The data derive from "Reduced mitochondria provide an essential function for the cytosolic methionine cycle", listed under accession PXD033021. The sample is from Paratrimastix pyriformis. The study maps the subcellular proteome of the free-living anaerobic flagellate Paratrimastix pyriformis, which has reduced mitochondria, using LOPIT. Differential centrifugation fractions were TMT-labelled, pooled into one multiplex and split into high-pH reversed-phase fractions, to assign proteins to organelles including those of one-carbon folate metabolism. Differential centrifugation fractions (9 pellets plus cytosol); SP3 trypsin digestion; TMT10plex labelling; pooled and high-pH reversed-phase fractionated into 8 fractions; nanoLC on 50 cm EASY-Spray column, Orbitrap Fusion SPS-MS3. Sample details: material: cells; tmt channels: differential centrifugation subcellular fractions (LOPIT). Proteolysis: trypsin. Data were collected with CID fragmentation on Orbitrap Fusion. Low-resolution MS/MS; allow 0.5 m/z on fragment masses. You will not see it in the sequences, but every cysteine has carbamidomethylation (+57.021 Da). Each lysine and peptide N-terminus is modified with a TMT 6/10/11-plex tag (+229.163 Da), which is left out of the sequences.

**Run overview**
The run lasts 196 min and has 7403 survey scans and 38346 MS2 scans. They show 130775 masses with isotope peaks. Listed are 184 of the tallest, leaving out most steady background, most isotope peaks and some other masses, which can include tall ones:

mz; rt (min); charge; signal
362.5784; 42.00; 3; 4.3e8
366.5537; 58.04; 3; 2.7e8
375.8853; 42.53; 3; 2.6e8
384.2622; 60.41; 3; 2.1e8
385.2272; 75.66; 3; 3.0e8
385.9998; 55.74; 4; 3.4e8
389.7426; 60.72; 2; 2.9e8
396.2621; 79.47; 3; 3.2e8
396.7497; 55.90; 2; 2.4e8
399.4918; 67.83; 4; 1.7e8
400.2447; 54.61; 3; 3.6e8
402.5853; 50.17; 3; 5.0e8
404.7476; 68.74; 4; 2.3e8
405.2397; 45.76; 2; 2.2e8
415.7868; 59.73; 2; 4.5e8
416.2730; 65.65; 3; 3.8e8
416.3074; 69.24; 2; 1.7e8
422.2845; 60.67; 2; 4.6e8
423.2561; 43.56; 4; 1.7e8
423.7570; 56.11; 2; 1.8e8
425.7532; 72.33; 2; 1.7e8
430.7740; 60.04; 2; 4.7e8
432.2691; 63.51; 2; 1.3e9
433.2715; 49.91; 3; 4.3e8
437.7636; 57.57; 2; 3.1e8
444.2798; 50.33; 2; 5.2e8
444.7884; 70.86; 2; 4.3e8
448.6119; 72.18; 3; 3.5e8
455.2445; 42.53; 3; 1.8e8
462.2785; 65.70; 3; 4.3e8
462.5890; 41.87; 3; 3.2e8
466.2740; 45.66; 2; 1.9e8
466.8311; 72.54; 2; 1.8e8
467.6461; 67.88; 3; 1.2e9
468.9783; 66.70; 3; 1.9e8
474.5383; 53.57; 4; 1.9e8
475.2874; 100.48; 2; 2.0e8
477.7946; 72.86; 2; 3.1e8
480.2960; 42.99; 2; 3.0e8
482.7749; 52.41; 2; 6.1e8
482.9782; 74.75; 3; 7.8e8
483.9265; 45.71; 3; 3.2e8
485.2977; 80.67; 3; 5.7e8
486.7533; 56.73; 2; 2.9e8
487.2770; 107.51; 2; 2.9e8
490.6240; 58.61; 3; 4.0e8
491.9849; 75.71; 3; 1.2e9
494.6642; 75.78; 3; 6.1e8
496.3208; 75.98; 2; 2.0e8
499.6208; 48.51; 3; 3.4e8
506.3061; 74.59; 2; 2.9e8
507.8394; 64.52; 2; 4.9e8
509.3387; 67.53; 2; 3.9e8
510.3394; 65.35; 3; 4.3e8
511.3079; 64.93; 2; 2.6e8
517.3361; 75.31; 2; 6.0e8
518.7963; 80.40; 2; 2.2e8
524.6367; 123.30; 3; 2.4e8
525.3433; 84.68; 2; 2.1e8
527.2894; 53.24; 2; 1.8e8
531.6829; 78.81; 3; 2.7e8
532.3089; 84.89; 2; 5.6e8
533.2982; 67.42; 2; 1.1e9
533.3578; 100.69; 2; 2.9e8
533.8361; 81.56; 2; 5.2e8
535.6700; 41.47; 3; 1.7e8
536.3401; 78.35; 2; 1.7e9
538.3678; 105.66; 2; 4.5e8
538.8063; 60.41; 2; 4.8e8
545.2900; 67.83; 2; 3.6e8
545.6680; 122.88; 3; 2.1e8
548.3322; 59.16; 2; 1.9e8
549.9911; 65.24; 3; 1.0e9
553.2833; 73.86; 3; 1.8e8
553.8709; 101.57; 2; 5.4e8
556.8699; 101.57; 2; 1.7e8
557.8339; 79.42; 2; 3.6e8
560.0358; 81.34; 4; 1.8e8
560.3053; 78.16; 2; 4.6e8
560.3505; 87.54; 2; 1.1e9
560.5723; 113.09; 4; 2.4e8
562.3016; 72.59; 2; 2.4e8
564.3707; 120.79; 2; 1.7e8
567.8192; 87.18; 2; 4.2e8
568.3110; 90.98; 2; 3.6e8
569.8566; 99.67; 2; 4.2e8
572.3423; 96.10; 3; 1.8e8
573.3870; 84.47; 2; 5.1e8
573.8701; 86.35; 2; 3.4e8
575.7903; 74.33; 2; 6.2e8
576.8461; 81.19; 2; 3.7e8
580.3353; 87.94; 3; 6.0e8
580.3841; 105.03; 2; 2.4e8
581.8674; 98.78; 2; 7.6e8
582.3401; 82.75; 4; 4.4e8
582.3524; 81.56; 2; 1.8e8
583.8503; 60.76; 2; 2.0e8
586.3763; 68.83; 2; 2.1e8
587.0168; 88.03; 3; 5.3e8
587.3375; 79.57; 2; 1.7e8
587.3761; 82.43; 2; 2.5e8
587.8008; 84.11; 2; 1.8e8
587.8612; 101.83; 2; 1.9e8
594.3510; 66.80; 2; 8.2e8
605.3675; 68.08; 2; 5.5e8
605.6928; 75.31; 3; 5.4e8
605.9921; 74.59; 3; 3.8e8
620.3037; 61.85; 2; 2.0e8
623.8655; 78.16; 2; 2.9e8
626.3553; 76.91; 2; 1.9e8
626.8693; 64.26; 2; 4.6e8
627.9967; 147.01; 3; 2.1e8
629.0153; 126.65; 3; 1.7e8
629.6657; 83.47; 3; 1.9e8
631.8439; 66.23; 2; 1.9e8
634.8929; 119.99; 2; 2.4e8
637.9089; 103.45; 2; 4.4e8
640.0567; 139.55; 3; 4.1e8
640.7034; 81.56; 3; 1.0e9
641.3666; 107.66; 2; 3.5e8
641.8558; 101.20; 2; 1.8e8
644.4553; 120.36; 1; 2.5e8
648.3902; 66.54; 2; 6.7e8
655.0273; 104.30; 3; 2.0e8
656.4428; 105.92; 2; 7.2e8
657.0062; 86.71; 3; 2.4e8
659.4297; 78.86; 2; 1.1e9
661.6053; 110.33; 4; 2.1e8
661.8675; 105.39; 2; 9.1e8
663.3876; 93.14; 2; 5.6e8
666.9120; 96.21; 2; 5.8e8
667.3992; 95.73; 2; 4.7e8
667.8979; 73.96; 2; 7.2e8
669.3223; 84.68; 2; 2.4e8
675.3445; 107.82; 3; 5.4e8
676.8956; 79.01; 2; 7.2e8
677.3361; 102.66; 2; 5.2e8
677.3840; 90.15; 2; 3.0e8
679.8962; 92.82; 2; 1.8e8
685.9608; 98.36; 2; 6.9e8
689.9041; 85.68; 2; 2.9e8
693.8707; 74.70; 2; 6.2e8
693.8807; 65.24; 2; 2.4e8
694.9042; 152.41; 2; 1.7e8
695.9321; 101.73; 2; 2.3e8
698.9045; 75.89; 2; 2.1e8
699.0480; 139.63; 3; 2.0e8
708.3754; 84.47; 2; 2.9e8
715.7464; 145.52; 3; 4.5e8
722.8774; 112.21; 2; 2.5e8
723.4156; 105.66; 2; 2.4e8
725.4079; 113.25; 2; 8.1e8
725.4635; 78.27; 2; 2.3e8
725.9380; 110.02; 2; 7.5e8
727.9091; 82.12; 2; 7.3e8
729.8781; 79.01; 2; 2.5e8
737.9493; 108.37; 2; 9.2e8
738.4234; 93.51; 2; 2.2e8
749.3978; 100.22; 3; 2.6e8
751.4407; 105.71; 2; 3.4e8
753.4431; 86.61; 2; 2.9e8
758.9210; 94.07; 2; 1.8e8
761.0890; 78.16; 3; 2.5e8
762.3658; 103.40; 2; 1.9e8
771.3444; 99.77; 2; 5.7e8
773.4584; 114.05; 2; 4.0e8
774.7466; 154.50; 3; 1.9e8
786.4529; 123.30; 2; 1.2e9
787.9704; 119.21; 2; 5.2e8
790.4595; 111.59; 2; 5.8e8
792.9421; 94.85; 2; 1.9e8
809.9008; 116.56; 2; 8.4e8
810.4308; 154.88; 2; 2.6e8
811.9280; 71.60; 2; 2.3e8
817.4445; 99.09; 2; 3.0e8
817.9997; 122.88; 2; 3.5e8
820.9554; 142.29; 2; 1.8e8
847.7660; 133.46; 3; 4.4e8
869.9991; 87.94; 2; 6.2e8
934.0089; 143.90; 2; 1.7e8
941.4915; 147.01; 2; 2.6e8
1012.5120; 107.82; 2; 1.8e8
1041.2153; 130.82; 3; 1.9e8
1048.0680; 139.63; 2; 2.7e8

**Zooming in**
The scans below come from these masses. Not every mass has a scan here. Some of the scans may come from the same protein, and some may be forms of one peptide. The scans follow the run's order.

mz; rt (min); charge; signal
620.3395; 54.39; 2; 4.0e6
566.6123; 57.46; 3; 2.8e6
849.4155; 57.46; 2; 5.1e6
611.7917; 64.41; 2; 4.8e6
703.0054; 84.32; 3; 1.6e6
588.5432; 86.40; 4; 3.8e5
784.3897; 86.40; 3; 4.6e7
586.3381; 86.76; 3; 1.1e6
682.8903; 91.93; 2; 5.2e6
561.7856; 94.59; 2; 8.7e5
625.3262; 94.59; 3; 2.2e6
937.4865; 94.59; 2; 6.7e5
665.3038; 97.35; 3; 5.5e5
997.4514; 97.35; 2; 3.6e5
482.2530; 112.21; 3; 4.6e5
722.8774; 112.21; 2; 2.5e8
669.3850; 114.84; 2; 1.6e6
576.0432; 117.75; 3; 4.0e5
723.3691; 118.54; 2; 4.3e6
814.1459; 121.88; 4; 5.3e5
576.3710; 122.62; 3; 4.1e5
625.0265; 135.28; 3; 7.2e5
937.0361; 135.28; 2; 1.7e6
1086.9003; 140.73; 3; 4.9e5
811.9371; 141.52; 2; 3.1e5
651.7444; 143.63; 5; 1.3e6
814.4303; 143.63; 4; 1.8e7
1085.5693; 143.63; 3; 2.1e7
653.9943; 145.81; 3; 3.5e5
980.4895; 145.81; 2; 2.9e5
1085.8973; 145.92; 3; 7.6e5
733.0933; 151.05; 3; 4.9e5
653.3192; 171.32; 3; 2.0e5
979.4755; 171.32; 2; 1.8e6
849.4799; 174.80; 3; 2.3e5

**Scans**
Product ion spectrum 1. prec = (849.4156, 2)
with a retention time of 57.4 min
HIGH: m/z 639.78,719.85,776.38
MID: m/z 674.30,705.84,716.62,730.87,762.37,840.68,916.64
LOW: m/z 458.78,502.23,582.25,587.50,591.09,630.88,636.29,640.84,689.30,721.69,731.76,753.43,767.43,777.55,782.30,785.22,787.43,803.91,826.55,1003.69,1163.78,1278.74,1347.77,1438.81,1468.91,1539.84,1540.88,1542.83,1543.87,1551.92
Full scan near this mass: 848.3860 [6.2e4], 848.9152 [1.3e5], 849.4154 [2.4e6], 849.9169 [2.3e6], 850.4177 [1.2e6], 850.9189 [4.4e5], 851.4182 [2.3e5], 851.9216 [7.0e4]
Identified fragments: b7++ 639.78, b9++ 776.38, b8++ 719.85, parent-H2O++ 840.68, b4 916.64, b2 716.62, b7 1278.74, b1 587.50, b9 1551.92, b5 1003.69, b8 1438.81, y6 782.30, b6 1163.78
Peptide matches:
1) KEAESCDCLQ (high)

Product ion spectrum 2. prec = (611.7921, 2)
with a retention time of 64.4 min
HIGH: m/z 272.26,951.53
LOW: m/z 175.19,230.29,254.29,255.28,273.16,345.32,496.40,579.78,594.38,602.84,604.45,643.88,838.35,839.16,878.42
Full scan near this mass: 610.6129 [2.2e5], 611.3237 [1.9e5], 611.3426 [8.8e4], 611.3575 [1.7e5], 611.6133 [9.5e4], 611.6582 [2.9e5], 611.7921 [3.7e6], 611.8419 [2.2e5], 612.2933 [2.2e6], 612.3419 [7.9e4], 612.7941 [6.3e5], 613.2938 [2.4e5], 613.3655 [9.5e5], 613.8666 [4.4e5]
Identified fragments: b7 951.53, y2 272.26, b1 345.32, y8 878.42, y1 175.19
Peptide matches:
1) N(deam)MMAASDPR (high)

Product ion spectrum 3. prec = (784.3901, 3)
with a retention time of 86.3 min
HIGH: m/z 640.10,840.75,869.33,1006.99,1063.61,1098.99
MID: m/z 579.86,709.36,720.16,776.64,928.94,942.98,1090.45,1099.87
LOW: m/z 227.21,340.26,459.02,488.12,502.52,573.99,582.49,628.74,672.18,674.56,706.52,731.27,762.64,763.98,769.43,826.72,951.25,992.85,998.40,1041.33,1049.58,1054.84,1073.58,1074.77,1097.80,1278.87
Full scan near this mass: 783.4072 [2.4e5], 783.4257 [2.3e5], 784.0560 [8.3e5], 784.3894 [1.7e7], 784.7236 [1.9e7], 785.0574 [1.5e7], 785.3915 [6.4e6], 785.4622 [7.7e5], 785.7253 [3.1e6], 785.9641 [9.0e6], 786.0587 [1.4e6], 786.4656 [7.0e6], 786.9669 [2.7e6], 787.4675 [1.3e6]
Against scan 1, the neutral mass is about 653.33 Da heavier. Recurring here: scan 1's b7, b7++, b8++ and b9++.
Identified fragments: b15++ 1098.99, b10++ 840.75, b11++ 869.33, b7++ 640.10, b8++ 720.16, y12-H2O++ 709.36, b9++ 776.64, y11++ 674.56, y6 672.18, b4++ 459.02, y9 1073.58, b3-H2O 769.43, b6++ 582.49, y9 isotope 1074.77, b7 1278.87, b5++ 502.52, y3 340.26, y2 227.21
Peptide matches:
1) KEAESCDCLQGFQIAH (high)

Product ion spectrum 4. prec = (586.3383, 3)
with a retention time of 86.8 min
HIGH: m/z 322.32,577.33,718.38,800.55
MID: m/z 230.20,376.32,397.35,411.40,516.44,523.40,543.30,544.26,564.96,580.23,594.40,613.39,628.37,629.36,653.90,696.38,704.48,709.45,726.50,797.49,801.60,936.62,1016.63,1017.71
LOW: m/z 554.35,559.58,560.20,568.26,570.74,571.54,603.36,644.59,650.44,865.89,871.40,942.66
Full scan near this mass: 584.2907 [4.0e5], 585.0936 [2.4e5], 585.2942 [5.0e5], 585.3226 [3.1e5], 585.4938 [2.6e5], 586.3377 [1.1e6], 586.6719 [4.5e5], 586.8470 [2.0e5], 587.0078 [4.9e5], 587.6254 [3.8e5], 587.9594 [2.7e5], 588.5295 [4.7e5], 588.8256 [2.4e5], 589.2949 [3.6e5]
Identified fragments: b9++ 718.38, y2 322.32, b3++ or y7-H2O++ 411.40, y6-NH3 or b9-H2O++ 709.45, b5++ 516.44, y8 936.62, b8++ 653.90, y6 726.50, a1 559.58, b7++ 603.36, b6++ 560.20
Peptide matches:
1) KFSPLSSTEFR (medium)

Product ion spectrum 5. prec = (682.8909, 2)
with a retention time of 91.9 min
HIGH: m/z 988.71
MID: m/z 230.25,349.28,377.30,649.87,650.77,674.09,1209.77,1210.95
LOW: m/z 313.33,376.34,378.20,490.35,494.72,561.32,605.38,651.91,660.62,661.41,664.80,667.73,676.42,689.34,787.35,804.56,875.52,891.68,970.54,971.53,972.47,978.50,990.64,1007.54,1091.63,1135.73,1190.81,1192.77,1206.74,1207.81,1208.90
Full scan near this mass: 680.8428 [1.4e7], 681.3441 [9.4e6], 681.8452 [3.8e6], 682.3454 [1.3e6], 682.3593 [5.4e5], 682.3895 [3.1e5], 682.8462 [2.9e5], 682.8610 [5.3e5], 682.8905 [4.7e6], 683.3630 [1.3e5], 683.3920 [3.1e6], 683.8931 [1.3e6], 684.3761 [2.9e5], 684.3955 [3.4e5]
Identified fragments: y6 988.71, b1 377.30, parent-H2O++ 674.09, a1 349.28, y3 676.42, y1 376.34, y2 490.35, y6++ 494.72, y5 891.68, b5 875.52, b1 isotope 378.20, y4 804.56, y6-H2O 970.54
Peptide matches:
1) FPSQWNK (high)

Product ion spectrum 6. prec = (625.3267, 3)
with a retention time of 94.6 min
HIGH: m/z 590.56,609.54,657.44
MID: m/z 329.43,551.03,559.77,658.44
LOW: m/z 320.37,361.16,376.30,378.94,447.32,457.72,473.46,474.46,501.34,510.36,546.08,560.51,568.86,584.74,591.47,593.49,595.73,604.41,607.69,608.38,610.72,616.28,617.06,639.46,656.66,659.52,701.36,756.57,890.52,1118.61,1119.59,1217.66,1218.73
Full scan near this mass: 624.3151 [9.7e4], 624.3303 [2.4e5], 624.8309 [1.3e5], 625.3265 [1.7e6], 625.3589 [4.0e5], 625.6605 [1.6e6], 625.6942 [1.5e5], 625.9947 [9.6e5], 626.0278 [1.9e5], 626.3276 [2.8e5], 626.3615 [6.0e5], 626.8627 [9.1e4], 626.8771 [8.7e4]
Identified fragments: b8++ 609.54, y4 657.44, b7-H2O++ 551.03, y4++ 329.43, y4 isotope 658.44, b7++ 559.77, y3 560.51, y2 473.46, b8 1217.66, y5++ 378.94, b7 1118.61, b6-H2O++ 501.34, y5 756.57, b6++ 510.36, y1 376.30, b7 isotope 1119.59, y2 isotope 474.46
Peptide matches:
1) M(ox)M(ox)CTFSVVPSPK (high)

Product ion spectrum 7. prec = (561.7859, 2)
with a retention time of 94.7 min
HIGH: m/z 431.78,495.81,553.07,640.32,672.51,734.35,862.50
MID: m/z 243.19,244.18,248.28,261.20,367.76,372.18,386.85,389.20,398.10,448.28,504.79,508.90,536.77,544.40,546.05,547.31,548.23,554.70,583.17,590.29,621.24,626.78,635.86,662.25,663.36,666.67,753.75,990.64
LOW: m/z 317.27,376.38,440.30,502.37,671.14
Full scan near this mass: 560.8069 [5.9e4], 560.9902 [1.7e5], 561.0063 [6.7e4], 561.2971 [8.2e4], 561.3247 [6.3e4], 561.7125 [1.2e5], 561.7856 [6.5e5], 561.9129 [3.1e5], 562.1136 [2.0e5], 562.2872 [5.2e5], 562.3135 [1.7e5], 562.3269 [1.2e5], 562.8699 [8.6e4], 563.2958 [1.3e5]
Identified fragments: nothing assigned
Peptide matches: not identified

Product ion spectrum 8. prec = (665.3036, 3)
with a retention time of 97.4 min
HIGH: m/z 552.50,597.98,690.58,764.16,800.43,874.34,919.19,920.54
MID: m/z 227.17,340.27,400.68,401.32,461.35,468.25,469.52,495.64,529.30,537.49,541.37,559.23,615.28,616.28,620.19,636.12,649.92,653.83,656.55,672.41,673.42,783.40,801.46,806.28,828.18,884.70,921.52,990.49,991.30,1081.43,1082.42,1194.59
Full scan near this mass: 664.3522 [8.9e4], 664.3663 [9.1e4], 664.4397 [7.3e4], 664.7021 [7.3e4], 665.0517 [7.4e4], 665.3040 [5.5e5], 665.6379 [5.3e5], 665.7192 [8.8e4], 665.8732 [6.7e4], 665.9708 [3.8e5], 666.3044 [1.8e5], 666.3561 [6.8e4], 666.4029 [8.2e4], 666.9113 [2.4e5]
Relative to scan 3, the neutral mass is about 357.26 Da lighter. Shared peaks include scan 3's y2, y3 and y6. Moved by the same mass, divided by the ion's charge: that scan's b7++ to 461.35 (b6++ here), b8++ to 541.37 (b7++ here), b9++ to 597.98 (b8++ here), b11++ to 690.58 (b10++ here).
Identified fragments: b10++ 690.58, b8++ 597.98, b11++ 764.16, y7 800.43, b13++ 884.70, y6 672.41, b7++ 541.37, b3 559.23, y5 615.28, y3 340.27, y7 isotope 801.46, y4 468.25, b7 1081.43, b12++ 828.18, y7++ 400.68, b5 806.28, y2 227.17, b6++ 461.35, b8 1194.59, y9++ 537.49
Peptide matches:
1) EAESCDCLQGFQIAH (high)

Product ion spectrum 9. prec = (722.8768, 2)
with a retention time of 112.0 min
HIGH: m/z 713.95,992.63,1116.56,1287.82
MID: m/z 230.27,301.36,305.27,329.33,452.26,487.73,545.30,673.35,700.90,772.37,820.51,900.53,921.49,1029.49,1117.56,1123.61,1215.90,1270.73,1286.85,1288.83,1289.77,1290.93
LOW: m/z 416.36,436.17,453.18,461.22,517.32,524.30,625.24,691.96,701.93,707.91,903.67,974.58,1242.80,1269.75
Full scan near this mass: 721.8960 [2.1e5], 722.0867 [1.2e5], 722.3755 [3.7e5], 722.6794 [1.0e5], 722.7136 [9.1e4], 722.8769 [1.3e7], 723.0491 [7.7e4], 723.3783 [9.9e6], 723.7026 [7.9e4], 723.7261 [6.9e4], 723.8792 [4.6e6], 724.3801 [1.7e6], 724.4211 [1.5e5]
Identified fragments: y9 1116.56, parent-H2O++ 713.95, b7 992.63, b8 1123.61, y7 900.53, b3 545.30, b1 329.33, b4 673.35, b9 1270.73, b6 921.49, b5 820.51, y9 isotope 1117.56, a1 301.36, y6 772.37, y8 1029.49, y2-NH3 305.27, b2 416.36, y5 625.24, b7-H2O 974.58, b6-H2O 903.67, y3-NH3 436.17, a3 517.32, y4 524.30, a9 1242.80
Peptide matches:
1) VSEQFTAMFR (high)

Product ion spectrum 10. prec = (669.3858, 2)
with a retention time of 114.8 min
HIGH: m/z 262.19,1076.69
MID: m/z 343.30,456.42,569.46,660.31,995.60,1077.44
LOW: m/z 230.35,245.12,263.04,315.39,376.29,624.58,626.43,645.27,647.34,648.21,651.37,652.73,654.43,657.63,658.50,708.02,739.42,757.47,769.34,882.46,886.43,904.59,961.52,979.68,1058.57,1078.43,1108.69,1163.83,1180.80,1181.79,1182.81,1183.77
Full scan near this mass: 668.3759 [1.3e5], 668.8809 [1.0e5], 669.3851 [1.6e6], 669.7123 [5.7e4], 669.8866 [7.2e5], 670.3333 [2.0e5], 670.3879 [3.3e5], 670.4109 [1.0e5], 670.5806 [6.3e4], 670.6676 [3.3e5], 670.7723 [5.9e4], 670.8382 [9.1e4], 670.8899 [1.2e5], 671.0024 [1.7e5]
Identified fragments: b8 1076.69, y2 262.19, y9 995.60, parent-H2O++ 660.31, b3 569.46, b1 343.30, b2 456.42, y8 882.46, y7 769.34, a1 315.39, b5 757.47, b6 904.59, y6-NH3 651.37, b7 961.52, b9 1163.83, y2-NH3 245.12, y7-H2O++ 376.29, b8-H2O 1058.57
Peptide matches:
1) ILLTSFGDSR (high)

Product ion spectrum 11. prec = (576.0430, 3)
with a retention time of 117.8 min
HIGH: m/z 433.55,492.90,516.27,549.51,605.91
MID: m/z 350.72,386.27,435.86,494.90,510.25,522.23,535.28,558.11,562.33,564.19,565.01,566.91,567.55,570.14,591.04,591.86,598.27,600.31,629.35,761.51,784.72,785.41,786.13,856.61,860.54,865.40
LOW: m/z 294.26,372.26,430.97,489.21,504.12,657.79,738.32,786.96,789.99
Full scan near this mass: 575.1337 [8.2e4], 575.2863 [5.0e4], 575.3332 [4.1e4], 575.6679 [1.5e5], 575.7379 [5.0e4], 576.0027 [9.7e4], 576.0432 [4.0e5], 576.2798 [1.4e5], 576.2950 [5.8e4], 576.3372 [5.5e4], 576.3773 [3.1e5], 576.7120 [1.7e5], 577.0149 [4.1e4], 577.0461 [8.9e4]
Identified fragments: b5++ 492.90, b6++ 549.51, y4 516.27, b7++ 605.91, b3++ 386.27, y5 629.35, y7 856.61, b4++ 435.86, b2++ 350.72, b1++ 294.26
Peptide matches:
1) KLAVNLIPFPR (high)

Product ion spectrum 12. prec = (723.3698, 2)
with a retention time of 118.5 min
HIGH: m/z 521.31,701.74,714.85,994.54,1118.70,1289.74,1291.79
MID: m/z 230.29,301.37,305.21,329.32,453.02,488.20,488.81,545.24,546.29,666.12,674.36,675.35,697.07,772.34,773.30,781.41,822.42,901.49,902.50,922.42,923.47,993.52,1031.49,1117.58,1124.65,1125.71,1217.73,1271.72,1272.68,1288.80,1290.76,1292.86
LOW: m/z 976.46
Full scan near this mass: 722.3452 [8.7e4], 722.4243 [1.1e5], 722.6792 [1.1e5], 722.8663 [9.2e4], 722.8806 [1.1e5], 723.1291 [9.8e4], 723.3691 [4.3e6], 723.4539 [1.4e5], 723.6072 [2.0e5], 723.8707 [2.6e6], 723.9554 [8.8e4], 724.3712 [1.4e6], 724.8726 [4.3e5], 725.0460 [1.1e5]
Relative to scan 9, this peptide measures about 0.99 Da heavier. Shared peaks include that scan's b1, b3 and y6.
Identified fragments: parent-H2O++ 714.85, b4 674.36, y9 1117.58, y3 453.02, b1 329.32, b3 545.24, y6 772.34, b8 1124.65, b7 993.52, a1 301.37, y7 901.49, b9 1271.72, y2-NH3 305.21, b6 922.42, b7-NH3 976.46
Peptide matches:
1) VSEQ(deam)FTAMFR (high)

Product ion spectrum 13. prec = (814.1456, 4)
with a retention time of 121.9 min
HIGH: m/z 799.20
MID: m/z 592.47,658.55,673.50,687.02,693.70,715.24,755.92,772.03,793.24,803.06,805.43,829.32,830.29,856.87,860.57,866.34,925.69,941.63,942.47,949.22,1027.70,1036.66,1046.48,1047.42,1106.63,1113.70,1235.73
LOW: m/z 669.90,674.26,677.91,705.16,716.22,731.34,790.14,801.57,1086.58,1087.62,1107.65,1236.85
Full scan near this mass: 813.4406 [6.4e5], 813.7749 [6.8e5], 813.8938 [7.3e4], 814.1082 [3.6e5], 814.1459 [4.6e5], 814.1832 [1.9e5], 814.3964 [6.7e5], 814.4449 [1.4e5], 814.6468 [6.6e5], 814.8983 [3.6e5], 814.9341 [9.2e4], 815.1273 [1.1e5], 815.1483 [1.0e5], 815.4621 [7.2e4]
Identified fragments: y15++ 799.20, y9 1046.48, b9++ 687.02, y5 658.55, y18++ 941.63, y10++ 592.47, b7 1106.63, b8 1235.73, y7 860.57, y9 isotope 1047.42, b11++ 772.03, b8 isotope 1236.85, b7 isotope 1107.65, y15-H2O++ 790.14, b9-H2O++ 677.91
Peptide matches:
1) FWEVISDEHGIDPTGASHGESDLQLER (fairly high)

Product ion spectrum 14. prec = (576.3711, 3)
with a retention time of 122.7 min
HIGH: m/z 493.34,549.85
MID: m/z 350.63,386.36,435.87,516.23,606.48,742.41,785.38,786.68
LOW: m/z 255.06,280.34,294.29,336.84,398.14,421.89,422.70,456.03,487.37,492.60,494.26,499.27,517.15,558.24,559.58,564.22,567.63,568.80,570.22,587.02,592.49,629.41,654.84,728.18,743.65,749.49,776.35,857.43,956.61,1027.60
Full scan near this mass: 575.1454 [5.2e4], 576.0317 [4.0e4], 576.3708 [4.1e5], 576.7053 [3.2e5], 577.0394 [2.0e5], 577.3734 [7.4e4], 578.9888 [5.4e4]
Against scan 11, the neutral mass is about 0.98 Da heavier. The peaks in common include that scan's b1++, b2++, b3++, b4++, b5++, b6++, y4 and y5.
Identified fragments: b5++ 493.34, b6++ 549.85, y6 742.41, b7++ 606.48, y4 516.23, b3++ 386.36, b4++ 435.87, b2++ 350.63, y7 857.43, y8 956.61, y5 629.41, b8++ 654.84, y4 isotope 517.15, y2-NH3 255.06, b1++ 294.29, y4-NH3 499.27, y9 1027.60
Peptide matches:
1) KLAVN(deam)LIPFPR (high)

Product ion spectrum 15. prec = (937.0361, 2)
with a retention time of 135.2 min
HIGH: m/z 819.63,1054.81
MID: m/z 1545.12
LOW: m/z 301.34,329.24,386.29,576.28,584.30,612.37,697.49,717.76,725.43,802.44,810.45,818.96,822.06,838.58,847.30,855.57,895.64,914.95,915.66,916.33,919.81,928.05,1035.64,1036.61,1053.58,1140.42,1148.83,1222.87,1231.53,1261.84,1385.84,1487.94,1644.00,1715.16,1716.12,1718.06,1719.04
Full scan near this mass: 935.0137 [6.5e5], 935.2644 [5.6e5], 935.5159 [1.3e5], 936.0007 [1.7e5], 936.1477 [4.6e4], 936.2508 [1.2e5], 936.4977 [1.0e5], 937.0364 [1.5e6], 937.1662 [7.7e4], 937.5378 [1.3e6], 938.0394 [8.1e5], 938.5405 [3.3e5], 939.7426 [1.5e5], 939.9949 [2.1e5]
Identified fragments: y7 819.63, b8 1054.81, y14 1545.12, b4 612.37, y10 1148.83, b6 838.58, b5 725.43, y13 1487.94, b1 329.24, y11 1261.84, y9 1035.64, b2 386.29, b10 1222.87, b11 1385.84
Peptide matches:
1) VGPEIITDPAYLVTR (high)

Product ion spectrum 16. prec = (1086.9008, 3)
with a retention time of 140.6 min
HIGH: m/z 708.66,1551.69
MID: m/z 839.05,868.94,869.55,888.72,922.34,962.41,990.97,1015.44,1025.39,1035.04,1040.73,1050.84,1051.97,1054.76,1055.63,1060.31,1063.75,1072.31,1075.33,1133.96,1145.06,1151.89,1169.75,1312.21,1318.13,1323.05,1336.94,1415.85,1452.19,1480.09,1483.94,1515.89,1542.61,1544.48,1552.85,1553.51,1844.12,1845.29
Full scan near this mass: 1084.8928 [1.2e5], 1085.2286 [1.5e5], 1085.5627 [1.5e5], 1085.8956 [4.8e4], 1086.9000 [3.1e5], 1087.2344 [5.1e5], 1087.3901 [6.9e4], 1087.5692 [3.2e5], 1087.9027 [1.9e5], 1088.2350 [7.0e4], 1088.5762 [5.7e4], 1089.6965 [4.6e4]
Identified fragments: b11++ 708.66, b14++ 888.72, b11 1415.85, y15 1844.12, b13++ 839.05, b17++ 1054.76, y12 1483.94, y8 1050.84, y15 isotope 1845.29, y11 1336.94, y25++ 1480.09, y9 1151.89, b19++ 1133.96, b15++ 962.41, b16++ 990.97
Peptide matches:
1) AGPFGQIFRPDNFVFGQTGAGNNW(kyn)AK (very low)

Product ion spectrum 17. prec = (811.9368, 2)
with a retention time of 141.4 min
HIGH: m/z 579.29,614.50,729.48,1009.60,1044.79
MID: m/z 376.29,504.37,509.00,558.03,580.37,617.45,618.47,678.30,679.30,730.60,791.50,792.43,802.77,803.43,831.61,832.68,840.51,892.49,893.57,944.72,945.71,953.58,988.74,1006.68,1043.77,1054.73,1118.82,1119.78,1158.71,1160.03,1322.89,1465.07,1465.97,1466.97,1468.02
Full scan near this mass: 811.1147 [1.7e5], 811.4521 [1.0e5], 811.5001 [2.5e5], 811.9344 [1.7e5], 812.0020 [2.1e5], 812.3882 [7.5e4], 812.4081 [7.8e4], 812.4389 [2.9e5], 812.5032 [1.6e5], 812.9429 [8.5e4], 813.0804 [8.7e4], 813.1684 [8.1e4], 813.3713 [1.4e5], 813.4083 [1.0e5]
Identified fragments: y8 1009.60, b4 614.50, b7 953.58, y11 1322.89, b6 840.51, b8 1054.73
Peptide matches:
1) ALTVPELTQQM(ox)F (medium)

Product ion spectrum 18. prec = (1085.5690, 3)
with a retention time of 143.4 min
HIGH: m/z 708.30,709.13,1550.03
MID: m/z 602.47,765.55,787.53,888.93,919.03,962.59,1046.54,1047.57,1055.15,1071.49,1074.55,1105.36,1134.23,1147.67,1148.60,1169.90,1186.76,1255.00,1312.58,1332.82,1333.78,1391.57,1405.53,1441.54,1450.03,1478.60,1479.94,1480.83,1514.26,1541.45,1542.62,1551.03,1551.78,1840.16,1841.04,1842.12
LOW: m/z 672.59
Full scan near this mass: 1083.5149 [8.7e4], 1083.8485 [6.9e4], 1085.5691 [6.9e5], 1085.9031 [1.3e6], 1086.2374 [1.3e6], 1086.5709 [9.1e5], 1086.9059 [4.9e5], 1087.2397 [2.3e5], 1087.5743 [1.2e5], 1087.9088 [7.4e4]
Identified fragments: b11++ 708.30, b14++ 888.93, y15 isotope 1841.04, b8 1047.57, b4 602.47, y8 1046.54, y12 1479.94, y15 1840.16, y11 1332.82, y12 isotope 1480.83, b12++ 765.55, b6 787.53, b18++ 1105.36, y11 isotope 1333.78, b9-NH3 1186.76, b22++ 1255.00, y9 1147.67
Peptide matches:
1) AGPFGQIFRPDNFVFGQTGAGNNWAK (fairly high)

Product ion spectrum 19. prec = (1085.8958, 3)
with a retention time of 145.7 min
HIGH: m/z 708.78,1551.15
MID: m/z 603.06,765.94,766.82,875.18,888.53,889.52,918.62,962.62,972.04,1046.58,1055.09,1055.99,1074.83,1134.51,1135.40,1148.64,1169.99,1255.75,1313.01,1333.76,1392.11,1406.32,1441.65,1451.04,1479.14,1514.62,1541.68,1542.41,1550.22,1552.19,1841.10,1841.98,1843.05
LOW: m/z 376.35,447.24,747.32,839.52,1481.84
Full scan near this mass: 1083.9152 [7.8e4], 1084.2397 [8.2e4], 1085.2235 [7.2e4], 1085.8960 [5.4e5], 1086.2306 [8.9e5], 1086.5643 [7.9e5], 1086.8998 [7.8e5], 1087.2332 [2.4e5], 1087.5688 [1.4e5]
Compared with scan 18, the neutral mass is about 0.98 Da heavier. Recurring here: that scan's b11++, b12++ and y8.
Identified fragments: b11++ 708.78, b12++ 765.94, y6 918.62, y8 1046.58, b19++ 1134.51, b20++ 1169.99, b15++ 962.62, b17++ 1055.09, b9++ 603.06, b13++ 839.52, y4 747.32, y1 376.35, y2 447.24
Peptide matches:
1) AGPFGQ(deam)IFRPDNFVFGQTGAGNNWAK (low)
2) AGPFGQIFRPDN(deam)FVFGQTGAGNNWAK (very low)
Localization is not certain.

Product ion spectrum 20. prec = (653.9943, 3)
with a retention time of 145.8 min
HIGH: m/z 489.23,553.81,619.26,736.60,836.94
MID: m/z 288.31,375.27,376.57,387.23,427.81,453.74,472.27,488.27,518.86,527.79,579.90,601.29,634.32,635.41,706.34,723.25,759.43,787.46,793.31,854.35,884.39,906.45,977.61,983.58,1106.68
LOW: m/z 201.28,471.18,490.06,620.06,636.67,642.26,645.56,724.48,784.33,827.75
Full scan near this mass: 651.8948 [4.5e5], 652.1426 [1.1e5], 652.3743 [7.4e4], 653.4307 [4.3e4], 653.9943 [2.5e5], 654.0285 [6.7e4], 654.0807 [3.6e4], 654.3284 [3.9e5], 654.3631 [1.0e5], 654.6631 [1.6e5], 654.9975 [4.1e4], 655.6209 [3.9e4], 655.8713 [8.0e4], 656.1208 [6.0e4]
Identified fragments: b8++ 553.81, y4 489.23, b13++ 836.94, b11++ 736.60, b9++ 619.26, y6 723.25, b6 906.45, y5-NH3 635.41, b8 1106.68, b6++ 453.74, b5 or b12++ 793.31, y9-H2O++ 518.86, y7 854.35, y3 375.27, b7 977.61, y2 288.31, y8 983.58, b14-H2O++ 884.39, y6-NH3 706.34, y5-H2O 634.32, y4-NH3 472.27, y9++ 527.79, y7++ 427.81, y4-H2O 471.18, y11++ 642.26, y4 isotope 490.06, b13-H2O++ 827.75, b12-H2O++ 784.33
Peptide matches:
1) FSDVDLAEMAYNSIR (high)

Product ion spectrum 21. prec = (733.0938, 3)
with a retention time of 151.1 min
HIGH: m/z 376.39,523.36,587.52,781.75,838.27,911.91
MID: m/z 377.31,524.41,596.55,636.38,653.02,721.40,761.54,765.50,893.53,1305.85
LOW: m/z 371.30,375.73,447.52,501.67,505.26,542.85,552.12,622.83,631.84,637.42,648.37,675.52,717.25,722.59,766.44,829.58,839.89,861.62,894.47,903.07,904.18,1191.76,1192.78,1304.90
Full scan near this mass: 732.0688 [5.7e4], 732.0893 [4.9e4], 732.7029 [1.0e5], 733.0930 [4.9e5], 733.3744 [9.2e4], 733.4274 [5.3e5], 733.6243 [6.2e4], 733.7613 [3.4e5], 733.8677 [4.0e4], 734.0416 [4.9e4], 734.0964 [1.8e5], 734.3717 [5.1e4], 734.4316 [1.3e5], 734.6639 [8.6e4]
Identified fragments: b13++ 781.75, b14++ 838.27, y2 523.36, b15++ 911.91, b10-H2O++ 587.52, y1 376.39, b11++ 653.02, y3 636.38, y2 isotope 524.41, y4 765.50, b10++ 596.55, y5 893.53, b5 761.54, y1 isotope 377.31, y5 isotope 894.47, y3 isotope 637.42, y13-H2O++ 839.89, y4 isotope 766.44, b11 1304.90, b10 1191.76, b12++ 717.25, y5++ 447.52, b4 648.37
Peptide matches:
1) AVTFIGNSTAIQELFK (high)

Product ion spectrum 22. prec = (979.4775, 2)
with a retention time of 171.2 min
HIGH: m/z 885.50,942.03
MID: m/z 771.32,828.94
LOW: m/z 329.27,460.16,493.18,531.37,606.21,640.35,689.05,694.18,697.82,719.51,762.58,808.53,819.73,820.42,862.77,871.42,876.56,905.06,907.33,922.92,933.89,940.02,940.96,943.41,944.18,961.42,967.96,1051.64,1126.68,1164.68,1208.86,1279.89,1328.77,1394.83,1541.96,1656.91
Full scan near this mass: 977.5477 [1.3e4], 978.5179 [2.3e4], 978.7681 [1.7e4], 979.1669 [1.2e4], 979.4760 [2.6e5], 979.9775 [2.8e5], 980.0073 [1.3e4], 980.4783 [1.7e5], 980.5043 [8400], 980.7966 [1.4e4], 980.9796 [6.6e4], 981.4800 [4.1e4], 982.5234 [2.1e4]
Identified fragments: b12 1656.91, b8 1164.68, b3 531.37, b7 1051.64, b5 808.53, b10 1394.83, b9 1279.89, b1 329.27, b11 1541.96, b2 460.16
Peptide matches:
1) VMAYNNELDDFDLLG (fairly high)

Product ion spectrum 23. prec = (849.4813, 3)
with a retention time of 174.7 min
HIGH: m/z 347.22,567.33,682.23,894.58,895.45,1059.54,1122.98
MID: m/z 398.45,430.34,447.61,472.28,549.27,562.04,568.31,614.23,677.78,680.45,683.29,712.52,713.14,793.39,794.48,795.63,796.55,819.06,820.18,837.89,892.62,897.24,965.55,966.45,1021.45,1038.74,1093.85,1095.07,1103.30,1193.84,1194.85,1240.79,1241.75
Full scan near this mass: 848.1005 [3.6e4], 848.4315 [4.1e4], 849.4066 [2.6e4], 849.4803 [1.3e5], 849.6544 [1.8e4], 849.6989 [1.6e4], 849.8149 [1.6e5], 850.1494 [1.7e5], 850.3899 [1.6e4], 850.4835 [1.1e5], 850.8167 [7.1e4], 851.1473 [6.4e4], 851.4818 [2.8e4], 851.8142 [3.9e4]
Identified fragments: b6 894.58, y5 567.33, b6 isotope 895.45, b17++ 1059.54, y4 430.34, b5 795.63, b13-H2O++ 819.06, y6 680.45, y7 793.39, b7 965.55, y5 isotope 568.31, y8 892.62, b10++ 677.78, b11++ 713.14, y11 1193.84, b5 isotope 796.55, b9 1240.79, b2 472.28, y10++ 562.04, y9 1021.45, b18-H2O++ 1093.85, b9 isotope 1241.75, y5-H2O 549.27, b7 isotope 966.45
Peptide matches:
1) ELPILVACDLATEVLLHSPAR (high)

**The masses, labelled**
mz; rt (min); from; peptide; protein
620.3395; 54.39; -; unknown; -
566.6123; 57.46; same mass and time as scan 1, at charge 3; KEAESCDCLQ; Tubulin beta chain (A0ABQ8UUD6)
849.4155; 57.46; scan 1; KEAESCDCLQ; Tubulin beta chain (A0ABQ8UUD6)
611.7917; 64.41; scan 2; N(deam)MMAASDPR; Tubulin beta chain (A0ABQ8UUD6)
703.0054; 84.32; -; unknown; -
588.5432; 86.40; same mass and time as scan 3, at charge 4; KEAESCDCLQGFQIAH; Tubulin beta chain (A0ABQ8UUD6)
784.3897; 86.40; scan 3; KEAESCDCLQGFQIAH; Tubulin beta chain (A0ABQ8UUD6)
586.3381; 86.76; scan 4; KFSPLSSTEFR (uncertain); AMP deaminase (A0ABQ8UMY7), if the peptide is right
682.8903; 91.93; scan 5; FPSQWNK; U3 small nucleolar ribonucleoprotein IMP3 (A0ABQ8UEH6)
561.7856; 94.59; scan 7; unknown; -
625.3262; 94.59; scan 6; M(ox)M(ox)CTFSVVPSPK; Tubulin beta chain (A0ABQ8UUD6)
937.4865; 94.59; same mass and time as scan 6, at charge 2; M(ox)M(ox)CTFSVVPSPK; Tubulin beta chain (A0ABQ8UUD6)
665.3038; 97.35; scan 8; EAESCDCLQGFQIAH; Tubulin beta chain (A0ABQ8UUD6)
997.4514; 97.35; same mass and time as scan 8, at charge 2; EAESCDCLQGFQIAH; Tubulin beta chain (A0ABQ8UUD6)
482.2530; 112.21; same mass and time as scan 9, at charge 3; VSEQFTAMFR; Tubulin beta chain (A0ABQ8UUD6)
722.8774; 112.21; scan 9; VSEQFTAMFR; Tubulin beta chain (A0ABQ8UUD6)
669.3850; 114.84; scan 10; ILLTSFGDSR; AMP deaminase (A0ABQ8UMY7)
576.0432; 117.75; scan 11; KLAVNLIPFPR; Tubulin beta chain (A0ABQ8UUD6)
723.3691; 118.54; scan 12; VSEQ(deam)FTAMFR; Tubulin beta chain (A0ABQ8UUD6)
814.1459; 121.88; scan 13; FWEVISDEHGIDPTGASHGESDLQLER; Tubulin beta chain (A0ABQ8UUD6)
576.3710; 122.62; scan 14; KLAVN(deam)LIPFPR; Tubulin beta chain (A0ABQ8UUD6)
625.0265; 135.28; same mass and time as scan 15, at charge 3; VGPEIITDPAYLVTR; U3 small nucleolar ribonucleoprotein IMP3 (A0ABQ8UEH6)
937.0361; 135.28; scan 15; VGPEIITDPAYLVTR; U3 small nucleolar ribonucleoprotein IMP3 (A0ABQ8UEH6)
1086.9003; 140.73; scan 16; AGPFGQIFRPDNFVFGQTGAGNNW(kyn)AK (only a guess); Tubulin beta chain (A0ABQ8UUD6), if the peptide is right
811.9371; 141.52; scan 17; ALTVPELTQQM(ox)F (uncertain); Tubulin beta chain (A0ABQ8UUD6), if the peptide is right
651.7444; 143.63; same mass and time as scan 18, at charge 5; AGPFGQIFRPDNFVFGQTGAGNNWAK; Tubulin beta chain (A0ABQ8UUD6)
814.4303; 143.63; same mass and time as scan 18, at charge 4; AGPFGQIFRPDNFVFGQTGAGNNWAK; Tubulin beta chain (A0ABQ8UUD6)
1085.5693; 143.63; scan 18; AGPFGQIFRPDNFVFGQTGAGNNWAK; Tubulin beta chain (A0ABQ8UUD6)
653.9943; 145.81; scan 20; FSDVDLAEMAYNSIR; AMP deaminase (A0ABQ8UMY7)
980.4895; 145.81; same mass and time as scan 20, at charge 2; FSDVDLAEMAYNSIR; AMP deaminase (A0ABQ8UMY7)
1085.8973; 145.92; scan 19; AGPFGQ(deam)IFRPDNFVFGQTGAGNNWAK (site uncertain); Tubulin beta chain (A0ABQ8UUD6)
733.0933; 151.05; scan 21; AVTFIGNSTAIQELFK; Tubulin beta chain (A0ABQ8UUD6)
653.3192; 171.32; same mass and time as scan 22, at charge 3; VMAYNNELDDFDLLG; U3 small nucleolar ribonucleoprotein IMP3 (A0ABQ8UEH6)
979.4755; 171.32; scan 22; VMAYNNELDDFDLLG; U3 small nucleolar ribonucleoprotein IMP3 (A0ABQ8UEH6)
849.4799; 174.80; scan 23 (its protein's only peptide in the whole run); ELPILVACDLATEVLLHSPAR; Uncharacterized protein (A0ABQ8UKE0) (rests on one peptide)

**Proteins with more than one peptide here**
- Scans 1, 2, 3, 6, 8, 9, 11, 12, 13, 14, 18, 19 and 21: 10 peptides of Tubulin beta chain (PAPYR_744, A0ABQ8UUD6). These scans cover residues 20-46, 78-103, 122-137, 163-174, 252-262, 298-306, 364-379 and 381-390 of its 452 residues. Scans 16 and 17 may belong here too.
- Scans 5, 15 and 22: 3 peptides of U3 small nucleolar ribonucleoprotein IMP3 (PAPYR_6780, A0ABQ8UEH6). These scans cover residues 17-23, 137-151 and 169-183 of its 183 residues.
- Scans 10 and 20: 2 peptides of AMP deaminase (PAPYR_3550, A0ABQ8UMY7). These scans cover residues 22-31 and 582-596 of its 1164 residues. Scan 4 may belong here too.